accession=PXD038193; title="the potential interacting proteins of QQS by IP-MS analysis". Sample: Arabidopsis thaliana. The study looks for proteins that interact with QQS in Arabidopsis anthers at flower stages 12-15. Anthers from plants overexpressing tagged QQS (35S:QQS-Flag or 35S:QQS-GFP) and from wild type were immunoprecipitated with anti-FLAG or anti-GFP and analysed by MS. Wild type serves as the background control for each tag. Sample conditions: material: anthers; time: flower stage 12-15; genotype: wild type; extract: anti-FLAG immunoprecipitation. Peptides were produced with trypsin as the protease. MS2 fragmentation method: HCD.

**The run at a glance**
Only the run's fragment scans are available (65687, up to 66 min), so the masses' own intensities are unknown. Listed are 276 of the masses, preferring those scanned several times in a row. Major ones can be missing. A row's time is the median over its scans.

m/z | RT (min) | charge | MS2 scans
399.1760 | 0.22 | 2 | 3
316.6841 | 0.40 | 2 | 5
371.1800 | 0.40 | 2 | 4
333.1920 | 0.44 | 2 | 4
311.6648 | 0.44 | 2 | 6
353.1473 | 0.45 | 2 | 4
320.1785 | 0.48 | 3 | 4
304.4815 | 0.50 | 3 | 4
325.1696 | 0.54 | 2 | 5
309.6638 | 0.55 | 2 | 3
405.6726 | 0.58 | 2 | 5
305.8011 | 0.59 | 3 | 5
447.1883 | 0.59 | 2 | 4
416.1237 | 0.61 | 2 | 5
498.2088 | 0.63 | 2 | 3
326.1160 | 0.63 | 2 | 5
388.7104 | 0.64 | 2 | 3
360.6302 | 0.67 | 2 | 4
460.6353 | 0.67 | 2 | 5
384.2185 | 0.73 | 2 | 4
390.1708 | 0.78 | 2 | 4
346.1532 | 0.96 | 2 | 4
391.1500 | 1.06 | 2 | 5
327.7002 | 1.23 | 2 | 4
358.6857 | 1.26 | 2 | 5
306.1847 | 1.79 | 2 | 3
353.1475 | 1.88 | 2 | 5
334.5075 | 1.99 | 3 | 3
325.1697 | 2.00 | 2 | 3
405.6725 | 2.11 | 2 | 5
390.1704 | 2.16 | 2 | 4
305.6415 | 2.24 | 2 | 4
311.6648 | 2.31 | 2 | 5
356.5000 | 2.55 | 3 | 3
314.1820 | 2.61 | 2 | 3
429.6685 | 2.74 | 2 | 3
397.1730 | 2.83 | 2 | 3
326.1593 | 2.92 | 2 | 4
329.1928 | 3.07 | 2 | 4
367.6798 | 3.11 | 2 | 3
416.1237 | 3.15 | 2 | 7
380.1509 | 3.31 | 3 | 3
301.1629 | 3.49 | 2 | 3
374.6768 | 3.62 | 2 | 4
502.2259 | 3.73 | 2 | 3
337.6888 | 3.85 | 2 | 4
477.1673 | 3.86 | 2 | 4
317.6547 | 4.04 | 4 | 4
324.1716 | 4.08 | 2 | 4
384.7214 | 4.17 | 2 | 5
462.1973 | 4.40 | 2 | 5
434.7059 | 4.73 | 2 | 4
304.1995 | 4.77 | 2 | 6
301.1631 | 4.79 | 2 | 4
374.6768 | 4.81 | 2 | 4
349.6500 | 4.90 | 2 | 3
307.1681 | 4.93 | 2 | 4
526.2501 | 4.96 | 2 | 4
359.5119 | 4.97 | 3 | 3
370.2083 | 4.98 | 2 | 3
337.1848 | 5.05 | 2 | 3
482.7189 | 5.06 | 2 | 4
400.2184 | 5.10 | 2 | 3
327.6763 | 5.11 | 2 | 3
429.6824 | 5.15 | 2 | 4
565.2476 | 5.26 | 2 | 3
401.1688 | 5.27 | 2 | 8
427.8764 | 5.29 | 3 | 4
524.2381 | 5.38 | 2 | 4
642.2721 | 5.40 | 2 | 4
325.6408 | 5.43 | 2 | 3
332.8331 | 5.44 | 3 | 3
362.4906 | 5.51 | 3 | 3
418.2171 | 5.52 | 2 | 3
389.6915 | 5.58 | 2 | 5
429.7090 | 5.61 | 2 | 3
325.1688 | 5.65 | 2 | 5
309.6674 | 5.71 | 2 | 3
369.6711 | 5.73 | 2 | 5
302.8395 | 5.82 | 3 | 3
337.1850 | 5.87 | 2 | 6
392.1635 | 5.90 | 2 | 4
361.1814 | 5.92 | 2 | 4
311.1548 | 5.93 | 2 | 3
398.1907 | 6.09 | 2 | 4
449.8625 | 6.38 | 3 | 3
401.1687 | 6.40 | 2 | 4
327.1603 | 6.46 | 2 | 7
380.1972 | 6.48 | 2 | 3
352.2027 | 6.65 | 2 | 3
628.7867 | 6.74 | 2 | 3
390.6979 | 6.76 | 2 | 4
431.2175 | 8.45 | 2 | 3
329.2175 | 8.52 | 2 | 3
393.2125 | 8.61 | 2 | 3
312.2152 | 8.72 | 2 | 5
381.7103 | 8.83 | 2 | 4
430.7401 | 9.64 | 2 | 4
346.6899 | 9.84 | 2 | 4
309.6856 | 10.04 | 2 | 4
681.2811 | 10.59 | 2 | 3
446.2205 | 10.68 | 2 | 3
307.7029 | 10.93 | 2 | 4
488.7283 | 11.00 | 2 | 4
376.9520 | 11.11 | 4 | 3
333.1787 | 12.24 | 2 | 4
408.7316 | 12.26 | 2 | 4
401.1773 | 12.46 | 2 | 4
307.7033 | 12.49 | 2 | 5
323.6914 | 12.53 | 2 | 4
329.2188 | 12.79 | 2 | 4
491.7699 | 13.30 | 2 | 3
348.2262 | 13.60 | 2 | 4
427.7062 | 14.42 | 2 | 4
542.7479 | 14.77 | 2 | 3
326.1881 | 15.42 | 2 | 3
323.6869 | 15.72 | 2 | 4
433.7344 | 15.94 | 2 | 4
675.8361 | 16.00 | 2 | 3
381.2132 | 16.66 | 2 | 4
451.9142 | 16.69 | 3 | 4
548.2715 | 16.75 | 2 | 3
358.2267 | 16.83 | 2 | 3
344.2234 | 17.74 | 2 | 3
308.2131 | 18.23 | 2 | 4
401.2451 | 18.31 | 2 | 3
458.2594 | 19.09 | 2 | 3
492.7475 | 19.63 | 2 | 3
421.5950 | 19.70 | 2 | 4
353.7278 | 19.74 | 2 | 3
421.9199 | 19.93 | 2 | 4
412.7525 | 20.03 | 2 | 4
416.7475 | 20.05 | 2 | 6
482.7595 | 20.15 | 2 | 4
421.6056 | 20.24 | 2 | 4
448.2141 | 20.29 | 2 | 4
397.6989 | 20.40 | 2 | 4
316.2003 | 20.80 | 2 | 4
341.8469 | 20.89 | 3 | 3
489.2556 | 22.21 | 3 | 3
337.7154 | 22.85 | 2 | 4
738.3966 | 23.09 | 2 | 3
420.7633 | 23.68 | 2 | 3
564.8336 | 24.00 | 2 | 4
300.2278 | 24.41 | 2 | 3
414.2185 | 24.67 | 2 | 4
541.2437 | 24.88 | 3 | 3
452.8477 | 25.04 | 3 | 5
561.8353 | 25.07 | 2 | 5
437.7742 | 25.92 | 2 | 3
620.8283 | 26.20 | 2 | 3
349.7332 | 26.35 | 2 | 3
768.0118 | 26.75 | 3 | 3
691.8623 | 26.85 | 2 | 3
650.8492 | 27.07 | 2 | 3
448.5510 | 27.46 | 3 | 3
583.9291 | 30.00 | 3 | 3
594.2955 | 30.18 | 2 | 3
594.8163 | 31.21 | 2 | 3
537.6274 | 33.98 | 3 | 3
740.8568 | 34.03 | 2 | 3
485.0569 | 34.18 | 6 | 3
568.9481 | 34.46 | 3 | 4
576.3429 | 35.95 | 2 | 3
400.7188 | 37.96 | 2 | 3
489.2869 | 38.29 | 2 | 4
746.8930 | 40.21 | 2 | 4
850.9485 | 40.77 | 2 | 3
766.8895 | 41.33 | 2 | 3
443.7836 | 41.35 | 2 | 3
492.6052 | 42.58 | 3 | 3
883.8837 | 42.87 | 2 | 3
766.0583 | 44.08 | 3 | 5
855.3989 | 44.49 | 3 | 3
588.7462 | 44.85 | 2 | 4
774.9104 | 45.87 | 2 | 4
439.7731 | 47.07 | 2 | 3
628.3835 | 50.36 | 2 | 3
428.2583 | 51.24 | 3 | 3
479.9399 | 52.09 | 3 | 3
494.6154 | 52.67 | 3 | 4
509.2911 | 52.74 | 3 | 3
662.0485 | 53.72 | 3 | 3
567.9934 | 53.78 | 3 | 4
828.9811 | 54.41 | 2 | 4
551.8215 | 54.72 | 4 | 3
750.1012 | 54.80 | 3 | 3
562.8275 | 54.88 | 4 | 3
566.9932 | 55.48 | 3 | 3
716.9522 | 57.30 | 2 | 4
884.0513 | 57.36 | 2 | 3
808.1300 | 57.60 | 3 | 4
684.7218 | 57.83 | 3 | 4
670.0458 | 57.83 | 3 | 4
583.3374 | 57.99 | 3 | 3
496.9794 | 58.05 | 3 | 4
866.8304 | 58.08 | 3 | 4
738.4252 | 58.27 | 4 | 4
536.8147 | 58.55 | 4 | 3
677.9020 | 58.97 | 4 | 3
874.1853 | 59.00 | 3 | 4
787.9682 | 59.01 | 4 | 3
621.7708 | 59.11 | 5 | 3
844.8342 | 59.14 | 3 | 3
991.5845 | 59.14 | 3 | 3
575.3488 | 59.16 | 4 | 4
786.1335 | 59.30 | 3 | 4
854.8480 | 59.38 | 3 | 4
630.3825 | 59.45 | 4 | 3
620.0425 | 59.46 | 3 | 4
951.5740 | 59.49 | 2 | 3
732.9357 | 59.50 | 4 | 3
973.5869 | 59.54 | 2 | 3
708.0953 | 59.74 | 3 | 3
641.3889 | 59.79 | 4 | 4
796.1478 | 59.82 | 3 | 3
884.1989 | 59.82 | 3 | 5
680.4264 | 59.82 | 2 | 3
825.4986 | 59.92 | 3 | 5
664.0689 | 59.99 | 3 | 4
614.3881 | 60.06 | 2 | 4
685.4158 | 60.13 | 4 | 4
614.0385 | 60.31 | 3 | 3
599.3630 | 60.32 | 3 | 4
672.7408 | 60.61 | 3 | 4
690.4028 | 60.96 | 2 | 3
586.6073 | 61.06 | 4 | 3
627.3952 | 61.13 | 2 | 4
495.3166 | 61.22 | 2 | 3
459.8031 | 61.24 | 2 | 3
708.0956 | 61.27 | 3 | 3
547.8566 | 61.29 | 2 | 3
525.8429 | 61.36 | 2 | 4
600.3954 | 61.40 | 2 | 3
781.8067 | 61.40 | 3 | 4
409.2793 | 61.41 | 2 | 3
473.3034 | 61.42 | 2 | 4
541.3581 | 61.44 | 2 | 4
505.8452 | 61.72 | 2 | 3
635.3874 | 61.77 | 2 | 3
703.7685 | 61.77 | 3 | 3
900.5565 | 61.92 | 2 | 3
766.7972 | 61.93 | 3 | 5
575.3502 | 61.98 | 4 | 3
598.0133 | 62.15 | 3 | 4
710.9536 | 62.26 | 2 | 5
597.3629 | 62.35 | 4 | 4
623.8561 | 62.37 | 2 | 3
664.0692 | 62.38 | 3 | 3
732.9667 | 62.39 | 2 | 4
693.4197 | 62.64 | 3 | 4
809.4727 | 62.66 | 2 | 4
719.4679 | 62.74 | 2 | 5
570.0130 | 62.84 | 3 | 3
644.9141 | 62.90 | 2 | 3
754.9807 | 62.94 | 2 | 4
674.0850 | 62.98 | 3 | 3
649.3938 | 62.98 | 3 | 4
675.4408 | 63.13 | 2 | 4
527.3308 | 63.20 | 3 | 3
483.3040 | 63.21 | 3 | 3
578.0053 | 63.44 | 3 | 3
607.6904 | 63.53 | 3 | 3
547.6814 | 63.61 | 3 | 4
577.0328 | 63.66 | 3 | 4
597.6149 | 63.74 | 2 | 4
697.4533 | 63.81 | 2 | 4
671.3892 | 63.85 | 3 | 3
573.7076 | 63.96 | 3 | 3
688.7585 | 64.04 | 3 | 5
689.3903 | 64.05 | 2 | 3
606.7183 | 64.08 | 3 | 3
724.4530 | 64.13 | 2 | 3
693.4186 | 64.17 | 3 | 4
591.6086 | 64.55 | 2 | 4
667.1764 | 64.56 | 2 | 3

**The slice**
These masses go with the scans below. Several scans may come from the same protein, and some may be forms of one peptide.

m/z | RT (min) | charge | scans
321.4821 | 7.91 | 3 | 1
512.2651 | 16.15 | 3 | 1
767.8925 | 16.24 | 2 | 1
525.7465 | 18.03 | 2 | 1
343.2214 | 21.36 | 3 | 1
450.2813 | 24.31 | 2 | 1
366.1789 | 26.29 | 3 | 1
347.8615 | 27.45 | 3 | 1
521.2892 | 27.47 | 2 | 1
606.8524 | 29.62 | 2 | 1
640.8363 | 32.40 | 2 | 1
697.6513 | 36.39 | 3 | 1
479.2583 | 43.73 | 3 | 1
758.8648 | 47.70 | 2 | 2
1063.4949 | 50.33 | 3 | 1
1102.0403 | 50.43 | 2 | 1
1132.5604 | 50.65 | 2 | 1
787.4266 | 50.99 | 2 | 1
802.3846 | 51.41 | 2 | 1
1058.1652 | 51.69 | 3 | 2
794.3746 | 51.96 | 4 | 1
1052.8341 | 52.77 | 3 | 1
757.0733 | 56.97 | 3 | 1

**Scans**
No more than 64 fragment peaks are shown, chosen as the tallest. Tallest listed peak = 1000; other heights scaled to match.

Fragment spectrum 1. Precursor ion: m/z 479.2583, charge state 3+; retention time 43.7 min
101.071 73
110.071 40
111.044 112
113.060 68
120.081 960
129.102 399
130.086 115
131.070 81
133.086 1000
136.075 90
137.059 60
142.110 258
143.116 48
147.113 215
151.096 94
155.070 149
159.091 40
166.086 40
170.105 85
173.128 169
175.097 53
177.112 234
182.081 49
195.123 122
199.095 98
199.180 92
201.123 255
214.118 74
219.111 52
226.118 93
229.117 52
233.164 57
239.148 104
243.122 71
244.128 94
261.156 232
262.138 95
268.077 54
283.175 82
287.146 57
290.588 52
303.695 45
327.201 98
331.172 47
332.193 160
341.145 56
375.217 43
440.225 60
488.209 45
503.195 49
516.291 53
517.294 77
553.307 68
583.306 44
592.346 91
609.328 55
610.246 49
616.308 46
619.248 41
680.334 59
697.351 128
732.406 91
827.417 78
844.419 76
Assignment: DLKPENFLFANK (confident, 99%)
Peaks accounted for: imm F at 120.081, y1-H2O at 129.102, a2 at 201.123, y2 at 261.156, y1 at 147.113, y3 at 332.193, b6 at 697.351, y1-NH3 at 130.086, y2-NH3 at 244.128, y5 at 592.346, b3-H2O++ at 170.105, b7 at 844.419, internal PEN at 341.145, b2 at 229.117, b5 at 583.306

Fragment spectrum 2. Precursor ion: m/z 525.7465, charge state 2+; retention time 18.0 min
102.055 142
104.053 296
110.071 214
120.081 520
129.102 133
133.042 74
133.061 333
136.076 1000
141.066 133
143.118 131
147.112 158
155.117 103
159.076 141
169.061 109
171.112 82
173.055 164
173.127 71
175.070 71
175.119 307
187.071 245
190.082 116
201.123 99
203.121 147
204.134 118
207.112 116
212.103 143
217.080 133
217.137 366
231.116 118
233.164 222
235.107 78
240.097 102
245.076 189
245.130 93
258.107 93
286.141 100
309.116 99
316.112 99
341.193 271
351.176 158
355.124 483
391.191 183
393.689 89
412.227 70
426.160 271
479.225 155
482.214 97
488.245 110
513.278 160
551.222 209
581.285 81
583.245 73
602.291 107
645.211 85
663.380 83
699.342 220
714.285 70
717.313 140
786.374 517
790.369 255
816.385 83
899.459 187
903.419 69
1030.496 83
Assignment: FSVDNPTDR (fairly confident, 95%)
Peaks accounted for: imm F at 120.081, y1 at 175.119, y3 at 391.191, y6 at 717.313, a2 at 207.112, y4 at 488.245, y5 at 602.291, y7 at 816.385, b2 at 235.107, y8 at 903.419

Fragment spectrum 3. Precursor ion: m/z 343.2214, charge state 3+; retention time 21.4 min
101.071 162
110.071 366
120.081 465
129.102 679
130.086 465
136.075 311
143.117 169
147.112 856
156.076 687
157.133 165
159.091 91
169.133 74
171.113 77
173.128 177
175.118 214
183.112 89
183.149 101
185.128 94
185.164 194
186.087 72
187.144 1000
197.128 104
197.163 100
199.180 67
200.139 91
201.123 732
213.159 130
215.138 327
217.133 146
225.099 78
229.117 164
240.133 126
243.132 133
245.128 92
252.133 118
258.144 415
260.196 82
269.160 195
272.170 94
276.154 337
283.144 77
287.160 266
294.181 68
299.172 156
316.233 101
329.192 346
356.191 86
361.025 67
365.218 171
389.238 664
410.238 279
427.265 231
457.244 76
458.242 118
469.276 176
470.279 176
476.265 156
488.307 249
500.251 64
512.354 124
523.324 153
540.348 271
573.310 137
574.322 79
Assignment: KLGQLVLEK (confident, 99%)
Peaks accounted for: y1 at 147.112, y1-H2O at 129.102, y3 at 389.238, y1-NH3 at 130.086, y2-H2O at 258.144, y2 at 276.154, b4-NH3 at 410.238, b5 at 540.348, y4 at 488.307, b4 at 427.265, imm Q at 101.071, internal LGQ at 299.172, b5-NH3 at 523.324, a5 at 512.354

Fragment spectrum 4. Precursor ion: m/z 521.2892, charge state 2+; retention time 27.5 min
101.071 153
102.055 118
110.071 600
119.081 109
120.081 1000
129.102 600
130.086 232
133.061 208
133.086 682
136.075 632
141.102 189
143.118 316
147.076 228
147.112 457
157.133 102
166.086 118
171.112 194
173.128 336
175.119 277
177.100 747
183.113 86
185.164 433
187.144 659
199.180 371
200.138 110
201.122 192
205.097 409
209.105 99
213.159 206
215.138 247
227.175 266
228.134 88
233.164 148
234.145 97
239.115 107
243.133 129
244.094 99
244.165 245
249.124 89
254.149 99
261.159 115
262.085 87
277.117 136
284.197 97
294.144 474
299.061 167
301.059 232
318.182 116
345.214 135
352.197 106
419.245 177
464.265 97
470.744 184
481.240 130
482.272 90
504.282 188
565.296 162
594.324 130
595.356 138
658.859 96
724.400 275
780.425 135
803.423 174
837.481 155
Assignment: GFLEIHTPK (confident, 99%)
Peaks accounted for: imm F at 120.081, a2 at 177.100, imm H at 110.071, y1-H2O at 129.102, y1 at 147.112, b2 at 205.097, y6 at 724.400, y2 at 244.165, y1-NH3 at 130.086, y7++ at 419.245, y7 at 837.481, y5 at 595.356, y3 at 345.214, internal EIHT at 481.240, imm E at 102.055, b3 at 318.182, internal IHT at 352.197, y4-H2O at 464.265, y4 at 482.272

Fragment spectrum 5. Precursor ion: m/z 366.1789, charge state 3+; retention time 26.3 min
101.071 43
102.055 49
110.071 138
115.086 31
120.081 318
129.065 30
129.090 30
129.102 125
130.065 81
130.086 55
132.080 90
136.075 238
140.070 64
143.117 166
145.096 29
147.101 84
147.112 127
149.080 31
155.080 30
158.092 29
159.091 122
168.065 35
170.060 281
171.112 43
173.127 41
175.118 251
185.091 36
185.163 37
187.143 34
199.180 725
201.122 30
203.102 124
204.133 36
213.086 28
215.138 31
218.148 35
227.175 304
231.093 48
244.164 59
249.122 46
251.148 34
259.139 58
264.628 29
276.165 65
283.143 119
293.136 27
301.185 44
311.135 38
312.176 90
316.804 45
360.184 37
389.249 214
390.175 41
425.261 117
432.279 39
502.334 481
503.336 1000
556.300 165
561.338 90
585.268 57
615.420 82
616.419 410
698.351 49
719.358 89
Assignment: TEFYMLHR (fairly confident, 90%)
Peaks accounted for: imm F at 120.081, y1 at 175.118, imm Y at 136.075, y4 at 556.300, imm H at 110.071, a2 at 203.102, y3 at 425.261, y2 at 312.176, y5 at 719.358, imm E at 102.055, b2 at 231.093, y5++ at 360.184, y1-NH3 at 158.092, b2-H2O at 213.086

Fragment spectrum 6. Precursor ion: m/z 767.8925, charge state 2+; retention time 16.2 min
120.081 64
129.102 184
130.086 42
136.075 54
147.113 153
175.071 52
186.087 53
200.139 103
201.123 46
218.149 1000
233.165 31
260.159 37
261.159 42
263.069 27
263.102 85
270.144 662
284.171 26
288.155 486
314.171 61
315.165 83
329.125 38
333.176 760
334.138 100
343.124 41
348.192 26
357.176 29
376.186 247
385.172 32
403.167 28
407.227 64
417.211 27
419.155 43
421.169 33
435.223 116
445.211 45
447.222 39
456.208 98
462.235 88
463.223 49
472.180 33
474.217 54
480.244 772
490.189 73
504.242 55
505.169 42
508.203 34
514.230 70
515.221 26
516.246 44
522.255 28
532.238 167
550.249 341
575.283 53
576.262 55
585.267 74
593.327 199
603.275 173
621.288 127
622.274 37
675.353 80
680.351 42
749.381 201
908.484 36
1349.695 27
Assignment: GQPAC(cam)LAQSPQLHK (fairly confident, 90%)
Peaks accounted for: y1-H2O at 129.102, y1 at 147.113, y12++ at 675.353, b2 at 186.087, y1-NH3 at 130.086, y8 at 908.484, y12 at 1349.695, y2 at 284.171

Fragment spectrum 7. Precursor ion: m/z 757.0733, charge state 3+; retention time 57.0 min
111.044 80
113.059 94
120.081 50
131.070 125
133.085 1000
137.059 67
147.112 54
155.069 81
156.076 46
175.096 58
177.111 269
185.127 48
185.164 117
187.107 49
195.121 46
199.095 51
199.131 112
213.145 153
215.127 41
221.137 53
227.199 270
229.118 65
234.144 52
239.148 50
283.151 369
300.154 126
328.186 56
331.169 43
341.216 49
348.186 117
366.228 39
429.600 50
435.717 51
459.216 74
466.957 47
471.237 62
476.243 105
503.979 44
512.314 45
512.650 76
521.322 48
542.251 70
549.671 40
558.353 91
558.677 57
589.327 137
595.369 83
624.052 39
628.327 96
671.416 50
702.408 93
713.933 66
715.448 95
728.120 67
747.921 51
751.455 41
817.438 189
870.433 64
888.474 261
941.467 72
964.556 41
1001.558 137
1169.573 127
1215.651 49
Assignment: VLDSNVNQALDVLADILQNSK (confident, 99%)
Peaks accounted for: y8 at 888.474, y7 at 817.438, y9 at 1001.558, y5 at 589.327, b11 at 1169.573, internal ALD at 300.154, a2 at 185.164, y3 at 348.186, y4 at 476.243, b6 at 628.327, y6 at 702.408, y4-NH3 at 459.216, b9 at 941.467, b8 at 870.433, b3 at 328.186, y1 at 147.112, y2 at 234.144, y11 at 1215.651

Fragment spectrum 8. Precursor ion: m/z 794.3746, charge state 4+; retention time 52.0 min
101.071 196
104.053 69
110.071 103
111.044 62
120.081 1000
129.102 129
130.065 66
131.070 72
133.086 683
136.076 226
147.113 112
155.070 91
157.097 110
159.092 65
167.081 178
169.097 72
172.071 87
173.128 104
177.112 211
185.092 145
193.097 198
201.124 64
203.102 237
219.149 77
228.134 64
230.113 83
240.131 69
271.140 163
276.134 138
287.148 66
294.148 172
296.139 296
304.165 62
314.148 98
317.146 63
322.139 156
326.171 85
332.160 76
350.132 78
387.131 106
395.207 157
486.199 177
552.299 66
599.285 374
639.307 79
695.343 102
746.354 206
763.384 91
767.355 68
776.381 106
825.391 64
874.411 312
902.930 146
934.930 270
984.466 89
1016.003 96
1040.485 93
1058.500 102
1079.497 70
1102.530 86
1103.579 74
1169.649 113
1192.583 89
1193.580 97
Assignment: C(cam)PEVLFQPSFVGMEAAGIHETTYNSIM(ox)K via the M+2 peak (fairly confident, 90%)
Peaks accounted for: imm F at 120.081, b5 at 599.285, b7 at 874.411, y5-NH3++ at 296.139, y17++ at 934.930, internal TT at 203.102, imm Y at 136.076, b6 at 746.354, imm Q at 101.071, internal PS-H2O at 167.081, b4 at 486.199, y2 at 294.148, y17-CH4SO++ at 902.930, internal PS at 185.092, internal FQ at 276.134, y1-H2O at 129.102, y1 at 147.113, internal VG at 157.097, y14++ at 776.381, b3 at 387.131, internal SI-CO at 173.128, imm H at 110.071, b9 at 1058.500, internal PSF-H2O at 314.148, b9-H2O at 1040.485, y18++ at 984.466, internal PEV at 326.171, internal PSF at 332.160, imm M at 104.053, internal SI at 201.124, internal FVG at 304.165

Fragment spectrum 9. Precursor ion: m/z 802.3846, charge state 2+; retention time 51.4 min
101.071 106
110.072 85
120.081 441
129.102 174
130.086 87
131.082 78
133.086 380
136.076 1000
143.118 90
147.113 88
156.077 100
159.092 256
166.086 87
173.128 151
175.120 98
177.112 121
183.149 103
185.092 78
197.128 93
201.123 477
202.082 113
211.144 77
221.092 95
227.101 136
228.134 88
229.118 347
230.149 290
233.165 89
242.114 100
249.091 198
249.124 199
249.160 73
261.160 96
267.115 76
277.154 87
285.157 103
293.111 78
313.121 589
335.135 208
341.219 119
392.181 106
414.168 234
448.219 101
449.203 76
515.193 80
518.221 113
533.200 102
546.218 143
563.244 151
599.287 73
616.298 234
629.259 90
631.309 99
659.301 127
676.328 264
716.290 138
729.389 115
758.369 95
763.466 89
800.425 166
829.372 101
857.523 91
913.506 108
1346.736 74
Assignment: DLYGNIVLSGGTTM(ox)F (confident, 99%)
Peaks accounted for: imm Y at 136.076, y2 at 313.121, a2 at 201.123, imm F at 120.081, b2 at 229.118, b6 at 676.328, y3 at 414.168, internal YGN at 335.135, y2-CH4SO at 249.124, internal TM(ox) at 249.091, b5 at 563.244, b5-NH3 at 546.218, y7 at 716.290, b6-NH3 at 659.301, internal SGG at 202.082, b3 at 392.181, internal GNI at 285.157, internal LYGN at 448.219, y8 at 829.372, internal YG at 221.092, b7-NH3 at 758.369, y6 at 629.259, internal NI at 228.134, internal LY at 277.154, y1 at 166.086, b4 at 449.203, internal LY-CO at 249.160

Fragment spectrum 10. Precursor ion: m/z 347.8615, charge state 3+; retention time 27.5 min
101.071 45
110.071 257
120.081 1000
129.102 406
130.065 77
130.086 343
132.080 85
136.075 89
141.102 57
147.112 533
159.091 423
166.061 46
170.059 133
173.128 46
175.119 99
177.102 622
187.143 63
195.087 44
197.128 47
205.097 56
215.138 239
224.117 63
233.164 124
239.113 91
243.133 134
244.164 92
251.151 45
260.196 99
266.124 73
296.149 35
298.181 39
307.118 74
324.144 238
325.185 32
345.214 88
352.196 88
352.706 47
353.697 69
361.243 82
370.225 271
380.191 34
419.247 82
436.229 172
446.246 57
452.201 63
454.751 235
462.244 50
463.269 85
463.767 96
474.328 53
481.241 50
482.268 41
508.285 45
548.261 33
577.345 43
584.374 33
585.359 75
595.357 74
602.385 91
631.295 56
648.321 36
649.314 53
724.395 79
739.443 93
Same neutral mass as scan 4, at another charge and at about the same time. Recurring here: scan 4's b2, y1, y2, y3, y4, y5, y6 and y7++.
Assignment: GFLEIHTPK (confident, 99%)
Peaks accounted for: imm F at 120.081, a2 at 177.102, y1 at 147.112, y1-H2O at 129.102, y1-NH3 at 130.086, imm H at 110.071, internal LE-CO at 215.138, internal LE at 243.133, y2 at 244.164, internal HT at 239.113, y3 at 345.214, internal IHT at 352.196, y7++ at 419.247, y6 at 724.395, y5 at 595.357, y6-H2O++ at 353.697, b2 at 205.097, internal EIHT at 481.241, internal IH at 251.151, y5-H2O at 577.345, y4 at 482.268, y5++ at 298.181, internal EIH at 380.191
Another precursor seems to contribute: LWHQLTLK/3 at m/z 346.87, with y2 at 260.196, y3 at 361.243, y4 at 474.328, y5 at 602.385, y6 at 739.443

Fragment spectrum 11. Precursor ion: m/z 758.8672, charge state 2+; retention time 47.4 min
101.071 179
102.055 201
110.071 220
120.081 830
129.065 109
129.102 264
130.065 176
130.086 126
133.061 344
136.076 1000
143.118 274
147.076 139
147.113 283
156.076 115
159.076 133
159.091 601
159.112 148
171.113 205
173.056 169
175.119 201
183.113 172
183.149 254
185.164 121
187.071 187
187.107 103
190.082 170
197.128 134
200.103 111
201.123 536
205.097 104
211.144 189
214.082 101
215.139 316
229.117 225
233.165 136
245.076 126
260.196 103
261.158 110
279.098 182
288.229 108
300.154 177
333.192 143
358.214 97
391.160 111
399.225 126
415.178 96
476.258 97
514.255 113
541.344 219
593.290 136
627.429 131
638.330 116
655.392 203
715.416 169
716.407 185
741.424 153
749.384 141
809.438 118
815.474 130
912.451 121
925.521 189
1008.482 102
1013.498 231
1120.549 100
Assignment: GEFGITYLC(cam)TDIK (fairly confident, 90%)
Peaks accounted for: imm Y at 136.076, imm F at 120.081, y1 at 147.113, y1-H2O at 129.102, y8 at 1013.498, imm E at 102.055, b2 at 187.071, y6 at 749.384, a2 at 159.076, y1-NH3 at 130.086, y7 at 912.451, b4 at 391.160, y2 at 260.196

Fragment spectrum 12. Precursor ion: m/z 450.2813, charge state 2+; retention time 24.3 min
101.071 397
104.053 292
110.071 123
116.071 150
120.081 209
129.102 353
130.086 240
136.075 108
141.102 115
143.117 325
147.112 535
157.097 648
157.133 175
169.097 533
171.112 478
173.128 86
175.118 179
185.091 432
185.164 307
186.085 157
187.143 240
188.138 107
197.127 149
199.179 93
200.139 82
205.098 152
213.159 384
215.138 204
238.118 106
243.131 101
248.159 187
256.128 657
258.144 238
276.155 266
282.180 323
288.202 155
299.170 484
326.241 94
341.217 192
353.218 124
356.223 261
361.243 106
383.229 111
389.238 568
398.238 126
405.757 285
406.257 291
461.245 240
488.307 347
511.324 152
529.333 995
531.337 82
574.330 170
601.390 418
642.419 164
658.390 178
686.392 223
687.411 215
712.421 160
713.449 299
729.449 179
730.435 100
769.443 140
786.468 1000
Against scan 3, this peptide measures about 128.09 Da lighter. Shared peaks include that scan's y1, y2, y3 and y4. Moved by the same mass: that scan's b4 to 299.170 (b3 here).
Assignment: LGQLVLEK (confident, 99%)
Peaks accounted for: y7 at 786.468, y3 at 389.238, y1 at 147.112, b3 at 299.170, b2 at 171.112, y5 at 601.390, imm Q at 101.071, y1-H2O at 129.102, y4 at 488.307, a2 at 143.117, y2 at 276.155, y6-H2O++ at 356.223, y1-NH3 at 130.086, y2-H2O at 258.144, internal QLV at 341.217, y6 at 729.449, y6-NH3 at 712.421, b5 at 511.324, y7-NH3 at 769.443, internal GQLV at 398.238, internal LVL at 326.241
Another precursor seems to contribute: SPAIPALTK/2 at m/z 449.27, with b2 at 185.091, y2 at 248.159, b3 at 256.128, y3 at 361.243, y5 at 529.333, y6 at 642.419, y7 at 713.449

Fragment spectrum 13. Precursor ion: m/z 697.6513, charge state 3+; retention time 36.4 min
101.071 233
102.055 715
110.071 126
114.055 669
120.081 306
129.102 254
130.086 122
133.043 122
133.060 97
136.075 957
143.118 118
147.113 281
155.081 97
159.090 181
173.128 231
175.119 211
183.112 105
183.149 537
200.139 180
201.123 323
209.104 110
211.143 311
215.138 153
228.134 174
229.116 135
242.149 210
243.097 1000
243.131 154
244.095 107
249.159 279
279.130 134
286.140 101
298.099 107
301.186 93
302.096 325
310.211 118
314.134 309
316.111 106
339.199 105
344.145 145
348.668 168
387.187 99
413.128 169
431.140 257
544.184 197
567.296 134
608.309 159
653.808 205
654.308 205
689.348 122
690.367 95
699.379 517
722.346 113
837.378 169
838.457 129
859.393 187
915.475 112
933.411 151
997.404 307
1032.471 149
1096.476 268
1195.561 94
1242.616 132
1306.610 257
Assignment: (ac)-AEADDIQPIVC(cam)DNGTGM(ox)VK (confident, 99%)
Peaks accounted for: b2 at 243.097, imm E at 102.055, b1 at 114.055, internal ADD at 302.096, b3 at 314.134, y9 at 997.404, y1 at 147.113, y10 at 1096.476, internal EADD at 431.140, y12 at 1306.610, y1-H2O at 129.102, imm Q at 101.071, y12++ 13C at 654.308, y12++ at 653.808, b5 at 544.184, y8 at 837.378, y6 at 608.309, y9-CH4SO at 933.411, y10-CH4SO at 1032.471, internal DDI at 344.145, y12-CH4SO at 1242.616, y1-NH3 at 130.086, imm C(cam) at 133.043, internal PIV at 310.211, y7 at 722.346, internal EAD at 316.111, internal IQP at 339.199, a3 at 286.140

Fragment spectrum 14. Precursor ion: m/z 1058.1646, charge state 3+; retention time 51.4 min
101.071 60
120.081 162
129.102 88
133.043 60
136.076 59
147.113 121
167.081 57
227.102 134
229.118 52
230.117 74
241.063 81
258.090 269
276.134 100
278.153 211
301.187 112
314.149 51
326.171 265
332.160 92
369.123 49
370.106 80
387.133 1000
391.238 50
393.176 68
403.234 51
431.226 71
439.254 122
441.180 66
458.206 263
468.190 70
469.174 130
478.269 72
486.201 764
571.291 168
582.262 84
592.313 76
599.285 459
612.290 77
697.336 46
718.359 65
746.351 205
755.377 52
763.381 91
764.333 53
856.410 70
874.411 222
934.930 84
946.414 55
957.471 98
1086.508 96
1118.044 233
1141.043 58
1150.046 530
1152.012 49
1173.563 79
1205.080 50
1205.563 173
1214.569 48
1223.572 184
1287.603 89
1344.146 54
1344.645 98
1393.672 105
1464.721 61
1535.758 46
Assignment: C(cam)PEVLFQPSFVGM(ox)EAAGIHETTYNSIMK (confident, 99%)
Peaks accounted for: b3 at 387.133, b4 at 486.201, y21++ at 1150.046, b5 at 599.285, b2 at 258.090, internal PEV at 326.171, a4 at 458.206, y21-CH4SO++ at 1118.044, b7 at 874.411, y2 at 278.153, b6 at 746.351, y10 at 1223.572, b10 at 1205.563, a5 at 571.291, imm F at 120.081, internal PE at 227.102, internal PEVL at 439.254, y1 at 147.113, y12 at 1393.672, internal FQ at 276.134, y8 at 957.471, y24++ 13C at 1344.645, y9 at 1086.508, internal PSF at 332.160, y23++ at 1287.603, y1-H2O at 129.102, y17++ at 934.930, y10++ at 612.290, y5 at 592.313, y4 at 478.269, internal PSFV at 431.226, b4-H2O at 468.190, a6 at 718.359, y13 at 1464.721, imm Q at 101.071, a1 at 133.043, imm Y at 136.076, y21-H2O++ at 1141.043, y24++ at 1344.146, internal EV at 229.118, y6 at 755.377, internal PSF-H2O at 314.149, y3 at 391.238, b3-H2O at 369.123, y12++ at 697.336, y14 at 1535.758

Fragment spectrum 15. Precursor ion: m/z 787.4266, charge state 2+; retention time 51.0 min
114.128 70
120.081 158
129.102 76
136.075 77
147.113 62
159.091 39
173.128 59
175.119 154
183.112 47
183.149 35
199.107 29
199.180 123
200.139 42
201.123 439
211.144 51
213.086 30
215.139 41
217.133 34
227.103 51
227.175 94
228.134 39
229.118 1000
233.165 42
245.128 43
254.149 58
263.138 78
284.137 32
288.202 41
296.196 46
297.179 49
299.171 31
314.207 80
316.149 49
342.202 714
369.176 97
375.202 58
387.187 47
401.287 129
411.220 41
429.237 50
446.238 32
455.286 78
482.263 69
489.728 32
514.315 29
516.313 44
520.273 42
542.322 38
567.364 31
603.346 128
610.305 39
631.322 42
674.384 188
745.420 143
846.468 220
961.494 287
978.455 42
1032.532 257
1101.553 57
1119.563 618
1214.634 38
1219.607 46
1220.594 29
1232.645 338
Assignment: DLILSADTAASDLIR (confident, 99%)
Peaks accounted for: b2 at 229.118, b3 at 342.202, y11 at 1119.563, a2 at 201.123, y12 at 1232.645, y9 at 961.494, y10 at 1032.532, y8 at 846.468, y6 at 674.384, y1 at 175.119, y7 at 745.420, y3 at 401.287, y5 at 603.346, internal LI-CO at 199.180, internal LI at 227.175, a3 at 314.207, b4 at 455.286, y11-H2O at 1101.553, internal SDLI at 429.237, internal SDL at 316.149, internal LSAD at 387.187, y4 at 516.313, y2 at 288.202, b5 at 542.322, y12-H2O at 1214.634

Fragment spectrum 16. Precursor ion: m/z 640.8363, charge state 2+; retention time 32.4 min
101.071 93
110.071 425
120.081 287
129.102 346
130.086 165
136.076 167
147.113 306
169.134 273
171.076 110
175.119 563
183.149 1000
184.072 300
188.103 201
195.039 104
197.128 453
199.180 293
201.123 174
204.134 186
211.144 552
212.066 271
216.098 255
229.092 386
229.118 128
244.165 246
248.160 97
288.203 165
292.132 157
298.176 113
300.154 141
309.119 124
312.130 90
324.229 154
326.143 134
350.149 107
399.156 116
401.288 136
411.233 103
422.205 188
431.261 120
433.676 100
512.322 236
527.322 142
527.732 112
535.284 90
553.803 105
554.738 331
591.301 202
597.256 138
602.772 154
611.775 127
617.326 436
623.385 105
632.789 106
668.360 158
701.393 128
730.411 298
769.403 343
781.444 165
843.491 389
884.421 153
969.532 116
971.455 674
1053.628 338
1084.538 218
Assignment: SSHSIFFNTLK (fairly confident, 90%)
Peaks accounted for: imm H at 110.071, y1-H2O at 129.102, y1 at 147.113, imm F at 120.081, y1-NH3 at 130.086, y8 at 969.532, y9++ at 553.803, b3 at 312.130

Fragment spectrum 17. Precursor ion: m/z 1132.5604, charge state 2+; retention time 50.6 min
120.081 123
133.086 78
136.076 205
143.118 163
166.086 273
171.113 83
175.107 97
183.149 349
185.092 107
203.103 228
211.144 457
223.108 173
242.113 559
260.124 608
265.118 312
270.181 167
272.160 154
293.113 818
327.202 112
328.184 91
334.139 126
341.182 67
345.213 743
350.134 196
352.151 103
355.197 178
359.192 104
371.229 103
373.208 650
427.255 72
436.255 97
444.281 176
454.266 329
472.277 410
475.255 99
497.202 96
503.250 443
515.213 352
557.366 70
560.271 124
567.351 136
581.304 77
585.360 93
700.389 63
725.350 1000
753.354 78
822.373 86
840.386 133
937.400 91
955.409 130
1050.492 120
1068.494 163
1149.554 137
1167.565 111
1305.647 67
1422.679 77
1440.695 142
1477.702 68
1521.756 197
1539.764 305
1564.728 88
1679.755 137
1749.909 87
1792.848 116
Assignment: TTGIVLDSGDGVSHTVPIYEGF (confident, 99%)
Peaks accounted for: y6 at 725.350, internal YE at 293.113, a4 at 345.213, b4 at 373.208, b3 at 260.124, b3-H2O at 242.113, internal PI at 211.144, internal PIYE at 503.250, b5 at 472.277, y4 at 515.213, internal PI-CO at 183.149, b5-H2O at 454.266, internal YE-CO at 265.118, b16 at 1539.764, y1 at 166.086, b2 at 203.103, imm Y at 136.076, b16-H2O at 1521.756, internal YEG at 350.134, b4-H2O at 355.197, a5 at 444.281, y2 at 223.108, internal GIV at 270.181, internal GI-CO at 143.118, internal TGI at 272.160, b15 at 1440.695, y10 at 1149.554, y16 at 1679.755, b6-H2O at 567.351, y16++ at 840.386, y3-H2O at 334.139, internal PIYEG at 560.271, imm F at 120.081, y17 at 1792.848, b2-H2O at 185.092, y3 at 352.151, internal TGIV at 371.229, a2 at 175.107, y4-H2O at 497.202, b6 at 585.360, internal VLD at 328.184, y15 at 1564.728, b18 at 1749.909, internal GI at 171.113, b15-H2O at 1422.679, a6 at 557.366, y14 at 1477.702, y12 at 1305.647, b7 at 700.389

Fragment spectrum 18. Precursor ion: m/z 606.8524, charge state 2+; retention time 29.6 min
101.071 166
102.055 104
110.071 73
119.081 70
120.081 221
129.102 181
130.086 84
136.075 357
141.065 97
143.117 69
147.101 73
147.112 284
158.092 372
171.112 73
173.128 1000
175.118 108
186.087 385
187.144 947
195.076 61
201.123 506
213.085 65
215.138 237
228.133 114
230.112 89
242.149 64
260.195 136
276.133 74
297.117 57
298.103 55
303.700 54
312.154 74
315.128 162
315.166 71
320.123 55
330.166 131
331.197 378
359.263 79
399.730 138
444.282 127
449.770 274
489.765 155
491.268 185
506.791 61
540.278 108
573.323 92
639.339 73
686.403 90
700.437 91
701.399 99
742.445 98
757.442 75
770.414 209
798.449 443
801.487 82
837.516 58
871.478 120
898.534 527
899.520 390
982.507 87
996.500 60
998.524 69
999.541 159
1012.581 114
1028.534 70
Assignment: SLNPTNNLVLK (confident, 99%)
Peaks accounted for: a2 at 173.128, y8 at 898.534, b2 at 201.123, y1 at 147.112, y8++ at 449.770, y1-H2O at 129.102, y2 at 260.195, y9 at 1012.581, internal PTNNL at 540.278, y6 at 700.437, y1-NH3 at 130.086, y7 at 801.487, y3 at 359.263, b3 at 315.166, y9++ at 506.791

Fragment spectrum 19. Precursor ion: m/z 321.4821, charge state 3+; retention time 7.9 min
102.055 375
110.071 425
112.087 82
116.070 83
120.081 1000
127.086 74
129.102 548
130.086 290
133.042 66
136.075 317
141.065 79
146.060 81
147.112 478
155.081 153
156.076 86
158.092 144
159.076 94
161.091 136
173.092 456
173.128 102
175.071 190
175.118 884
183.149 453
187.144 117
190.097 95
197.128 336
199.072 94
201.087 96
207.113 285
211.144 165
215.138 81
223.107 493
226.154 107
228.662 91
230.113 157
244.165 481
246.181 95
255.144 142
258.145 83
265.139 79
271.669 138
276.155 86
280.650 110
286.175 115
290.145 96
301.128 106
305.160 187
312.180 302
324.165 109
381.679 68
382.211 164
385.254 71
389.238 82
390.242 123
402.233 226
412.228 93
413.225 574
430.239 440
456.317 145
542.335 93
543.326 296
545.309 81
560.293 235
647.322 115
Assignment: AEDSFTHR (confident, 99%)
Peaks accounted for: imm F at 120.081, y1 at 175.118, y3 at 413.225, a2 at 173.092, imm H at 110.071, imm E at 102.055, y2 at 312.180, y3++ at 207.113, y4 at 560.293, y1-NH3 at 158.092, y5 at 647.322, y4++ at 280.650, y5++ at 324.165, b2 at 201.087, imm R-NH3 at 112.087, y6++ at 381.679

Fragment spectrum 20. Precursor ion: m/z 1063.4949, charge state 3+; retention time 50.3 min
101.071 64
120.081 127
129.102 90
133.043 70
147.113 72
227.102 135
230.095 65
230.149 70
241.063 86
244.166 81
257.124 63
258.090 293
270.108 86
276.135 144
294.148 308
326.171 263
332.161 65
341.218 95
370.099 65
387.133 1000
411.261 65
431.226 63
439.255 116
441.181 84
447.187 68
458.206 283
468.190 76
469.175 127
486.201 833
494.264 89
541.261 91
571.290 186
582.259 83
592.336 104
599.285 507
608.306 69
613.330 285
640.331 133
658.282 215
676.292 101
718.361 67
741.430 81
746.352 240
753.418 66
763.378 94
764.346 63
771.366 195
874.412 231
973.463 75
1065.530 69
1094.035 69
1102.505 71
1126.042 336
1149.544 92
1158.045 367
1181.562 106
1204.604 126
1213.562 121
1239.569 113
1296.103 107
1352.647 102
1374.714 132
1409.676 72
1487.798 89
Against scan 14, this peptide measures about 15.99 Da heavier. Shared peaks include that scan's b2, b3, b4, b5, b6, b7 and y1. Shifted by that mass: scan 14's y2 to 294.148, y4 to 494.264, y5 to 608.306, y6 to 771.366, y8 to 973.463.
Assignment: C(cam)PEVLFQPSFVGM(ox)EAAGIHETTYNSIM(ox)K (confident, 99%)
Peaks accounted for: b3 at 387.133, b4 at 486.201, b5 at 599.285, y21++ at 1158.045, y21-CH4SO++ at 1126.042, y2 at 294.148, b2 at 258.090, a4 at 458.206, internal PEV at 326.171, b6 at 746.352, b7 at 874.412, y6 at 771.366, a5 at 571.290, y2-H2O at 276.135, internal PE at 227.102, imm F at 120.081, y22-NH3++ at 1213.562, internal PEVL at 439.255, y10 at 1239.569, y11 at 1352.647, y1-H2O at 129.102, y4 at 494.264, b4-H2O at 468.190, y8 at 973.463, y12 at 1409.676, y1 at 147.113, y9 at 1102.505, y2-CH4SO at 230.149, a1 at 133.043, y5 at 608.306, a6 at 718.361, internal PSF at 332.161, a2 at 230.095, imm Q at 101.071, internal PSFV at 431.226

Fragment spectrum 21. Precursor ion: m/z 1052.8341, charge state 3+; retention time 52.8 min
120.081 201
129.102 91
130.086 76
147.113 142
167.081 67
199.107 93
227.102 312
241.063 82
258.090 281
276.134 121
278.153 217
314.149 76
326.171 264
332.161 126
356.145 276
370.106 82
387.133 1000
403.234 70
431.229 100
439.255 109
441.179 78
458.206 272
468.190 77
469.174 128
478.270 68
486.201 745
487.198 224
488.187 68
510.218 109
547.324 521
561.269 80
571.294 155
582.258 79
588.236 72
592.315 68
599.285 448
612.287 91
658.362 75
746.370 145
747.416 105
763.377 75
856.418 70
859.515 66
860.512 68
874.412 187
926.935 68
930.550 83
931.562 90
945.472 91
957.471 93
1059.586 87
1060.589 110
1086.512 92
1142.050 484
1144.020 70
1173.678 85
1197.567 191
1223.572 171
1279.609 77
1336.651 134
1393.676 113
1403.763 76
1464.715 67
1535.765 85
Relative to scan 14, the neutral mass is about 15.99 Da lighter. Recurring here: that scan's y4, y5, y8, y9, y10, y10++, y12 and y13. Moved by the same mass, divided by the ion's charge: that scan's y17++ to 926.935, y21++ to 1142.050, y23++ to 1279.609.
Assignment: C(cam)PEVLFQPSFVGMEAAGIHETTYNSIMK (confident, 99%)
Peaks accounted for: b3 at 387.133, b4 at 486.201, y21++ at 1142.050, b5 at 599.285, internal PE at 227.102, b2 at 258.090, a4 at 458.206, internal PEV at 326.171, y2 at 278.153, imm F at 120.081, y22-NH3++ at 1197.567, b7 at 874.412, y10 at 1223.572, a5 at 571.294, y1 at 147.113, y11 at 1336.651, internal PSF at 332.161, internal FQ at 276.134, y12 at 1393.676, internal PEVL at 439.255, internal PSFV at 431.229, internal PE-CO at 199.107, y8 at 957.471, y9 at 1086.512, y1-H2O at 129.102, y10++ at 612.287, b4-H2O at 468.190, y23++ at 1279.609, y1-NH3 at 130.086, internal PSF-H2O at 314.149, y7 at 856.418, y4 at 478.270, y17++ at 926.935, y5 at 592.315, y13 at 1464.715

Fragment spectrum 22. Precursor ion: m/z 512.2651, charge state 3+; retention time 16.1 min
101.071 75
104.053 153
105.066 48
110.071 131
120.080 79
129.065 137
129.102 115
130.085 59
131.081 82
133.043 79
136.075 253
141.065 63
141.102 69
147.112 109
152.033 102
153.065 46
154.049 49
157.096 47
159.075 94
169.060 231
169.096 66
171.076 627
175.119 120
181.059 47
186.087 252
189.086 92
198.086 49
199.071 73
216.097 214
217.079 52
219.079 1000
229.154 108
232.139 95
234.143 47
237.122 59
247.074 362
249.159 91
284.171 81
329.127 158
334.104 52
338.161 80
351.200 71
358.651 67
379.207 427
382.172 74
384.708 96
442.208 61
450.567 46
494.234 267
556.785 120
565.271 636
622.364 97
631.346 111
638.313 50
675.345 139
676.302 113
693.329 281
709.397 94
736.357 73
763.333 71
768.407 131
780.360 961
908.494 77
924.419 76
Same neutral mass as scan 6, at another charge and at about the same time. Shared peaks include that scan's b2, y1, y2, y8 and y12++.
Assignment: GQPAC(cam)LAQSPQLHK (fairly confident, 90%)
Peaks accounted for: b2 at 186.087, b2-NH3 at 169.060, y12++ at 675.345, imm H at 110.071, y1-H2O at 129.102, y1 at 147.112, y5 at 622.364, y6 at 709.397, y2 at 284.171, imm C(cam) at 133.043, y8 at 908.494, imm Q at 101.071, y1-NH3 at 130.085, y12+++ at 450.567

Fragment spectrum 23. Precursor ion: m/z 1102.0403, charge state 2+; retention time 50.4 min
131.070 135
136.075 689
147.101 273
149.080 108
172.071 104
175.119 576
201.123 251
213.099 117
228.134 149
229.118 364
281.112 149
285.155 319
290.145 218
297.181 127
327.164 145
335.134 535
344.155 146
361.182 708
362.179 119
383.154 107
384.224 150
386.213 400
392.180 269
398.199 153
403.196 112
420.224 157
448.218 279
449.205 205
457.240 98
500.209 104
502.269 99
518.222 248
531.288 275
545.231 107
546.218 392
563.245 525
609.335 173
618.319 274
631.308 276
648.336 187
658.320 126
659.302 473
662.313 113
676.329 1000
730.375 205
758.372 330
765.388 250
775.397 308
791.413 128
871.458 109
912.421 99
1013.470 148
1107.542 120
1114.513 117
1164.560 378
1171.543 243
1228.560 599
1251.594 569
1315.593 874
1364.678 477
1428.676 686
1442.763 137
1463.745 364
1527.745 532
Compared with scan 9, this peptide measures about 599.31 Da heavier. Shared peaks include that scan's b2, b3, b4, b5 and b6. Moved by the same mass: scan 9's y1 to 765.388 (y7 here), y2 to 912.421 (y8 here), y3 to 1013.470 (y9 here), y6 to 1228.560 (y12 here), y7 to 1315.593 (y13 here).
Assignment: DLYGNIVLSGGTTM(ox)FSGIADR (confident, 99%)
Peaks accounted for: b6 at 676.329, y13 at 1315.593, y3 at 361.182, imm Y at 136.075, y14 at 1428.676, y12 at 1228.560, y1 at 175.119, y13-CH4SO at 1251.594, internal YGN at 335.134, y15 at 1527.745, b5 at 563.245, y14-CH4SO at 1364.678, b6-NH3 at 659.302, b5-NH3 at 546.218, y12-CH4SO at 1164.560, b2 at 229.118, y15-CH4SO at 1463.745, b7-NH3 at 758.372, internal GNI at 285.155, b7 at 775.397, internal LYGN at 448.218, y5 at 531.288, y6 at 618.319, b3 at 392.180, a2 at 201.123, y7 at 765.388, y11 at 1171.543, y2 at 290.145, b4 at 449.205, a6 at 648.336, internal GNIV at 384.224, internal NI at 228.134, y9 at 1013.470, y3-NH3 at 344.155, b6-H2O at 658.320, y11-CH4SO at 1107.542, y10 at 1114.513, b8-NH3 at 871.458, b5-H2O at 545.231, internal GN at 172.071, y8 at 912.421, y4-NH3 at 457.240

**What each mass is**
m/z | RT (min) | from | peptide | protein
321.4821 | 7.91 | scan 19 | AEDSFTHR | At4g26870 (or a close relative)
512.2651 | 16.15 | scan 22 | GQPAC(cam)LAQSPQLHK | At4g26870 (or a close relative)
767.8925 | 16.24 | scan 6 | GQPAC(cam)LAQSPQLHK | At4g26870 (or a close relative)
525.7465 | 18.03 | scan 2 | FSVDNPTDR | OST48
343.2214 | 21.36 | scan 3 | KLGQLVLEK | At4g26870 (or a close relative)
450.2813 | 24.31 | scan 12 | LGQLVLEK | At4g26870 (or a close relative)
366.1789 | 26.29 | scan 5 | TEFYMLHR | At4g26870
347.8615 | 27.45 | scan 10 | GFLEIHTPK | At4g26870
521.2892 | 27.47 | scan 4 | GFLEIHTPK | At4g26870
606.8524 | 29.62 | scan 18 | SLNPTNNLVLK | OST48
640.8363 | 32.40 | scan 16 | SSHSIFFNTLK | OST48
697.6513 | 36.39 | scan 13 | (ac)-AEADDIQPIVC(cam)DNGTGM(ox)VK | ACT2
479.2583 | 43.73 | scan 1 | DLKPENFLFANK | CPK8 (or a close relative)
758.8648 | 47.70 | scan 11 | GEFGITYLC(cam)TDIK | CPK8
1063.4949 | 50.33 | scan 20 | C(cam)PEVLFQPSFVGM(ox)EAAGIHETTYNSIM(ox)K | ACT2 (or a close relative)
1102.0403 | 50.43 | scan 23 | DLYGNIVLSGGTTM(ox)FSGIADR | ACT2 (or a close relative)
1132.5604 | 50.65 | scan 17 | TTGIVLDSGDGVSHTVPIYEGF | ACT2 (or a close relative)
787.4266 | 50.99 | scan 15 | DLILSADTAASDLIR | OST48
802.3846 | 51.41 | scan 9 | DLYGNIVLSGGTTM(ox)F | ACT2 (or a close relative)
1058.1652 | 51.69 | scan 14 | C(cam)PEVLFQPSFVGM(ox)EAAGIHETTYNSIMK | ACT2 (or a close relative)
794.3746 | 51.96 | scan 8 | C(cam)PEVLFQPSFVGMEAAGIHETTYNSIM(ox)K via the M+2 peak | ACT2 (or a close relative)
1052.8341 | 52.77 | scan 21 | C(cam)PEVLFQPSFVGMEAAGIHETTYNSIMK | ACT2 (or a close relative)
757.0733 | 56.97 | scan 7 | VLDSNVNQALDVLADILQNSK | MPPbeta

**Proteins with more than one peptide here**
- Scans 1 and 11: 2 peptides of Calcium-dependent protein kinase 8 (CPK8, Q42438). These scans cover residues 66-78 and 181-192 of its 533 residues. 1 of the peptides could also come from a close relative.
- Scans 2, 15, 16 and 18: 4 peptides of Dolichyl-diphosphooligosaccharide--protein glycosyltransferase 48 kDa subunit (OST48, Q944K2). These scans cover residues 23-31, 44-54, 111-125 and 190-200 of its 437 residues.
- Scans 3, 4, 5, 6, 10, 12, 19 and 22: 6 peptides of Aspartate--tRNA ligase 1, cytoplasmic (At4g26870, Q8H104). These scans cover residues 245-253, 272-285, 305-312, 406-414 and 417-424 of its 532 residues. 4 of the peptides could also come from a close relative.
- Scans 8, 9, 13, 14, 17, 20, 21 and 23: 5 peptides of Actin-2 (ACT2, Q96292). These scans cover residues 2-20, 150-171, 259-286 and 294-314 of its 377 residues. 4 of the peptides could also come from a close relative.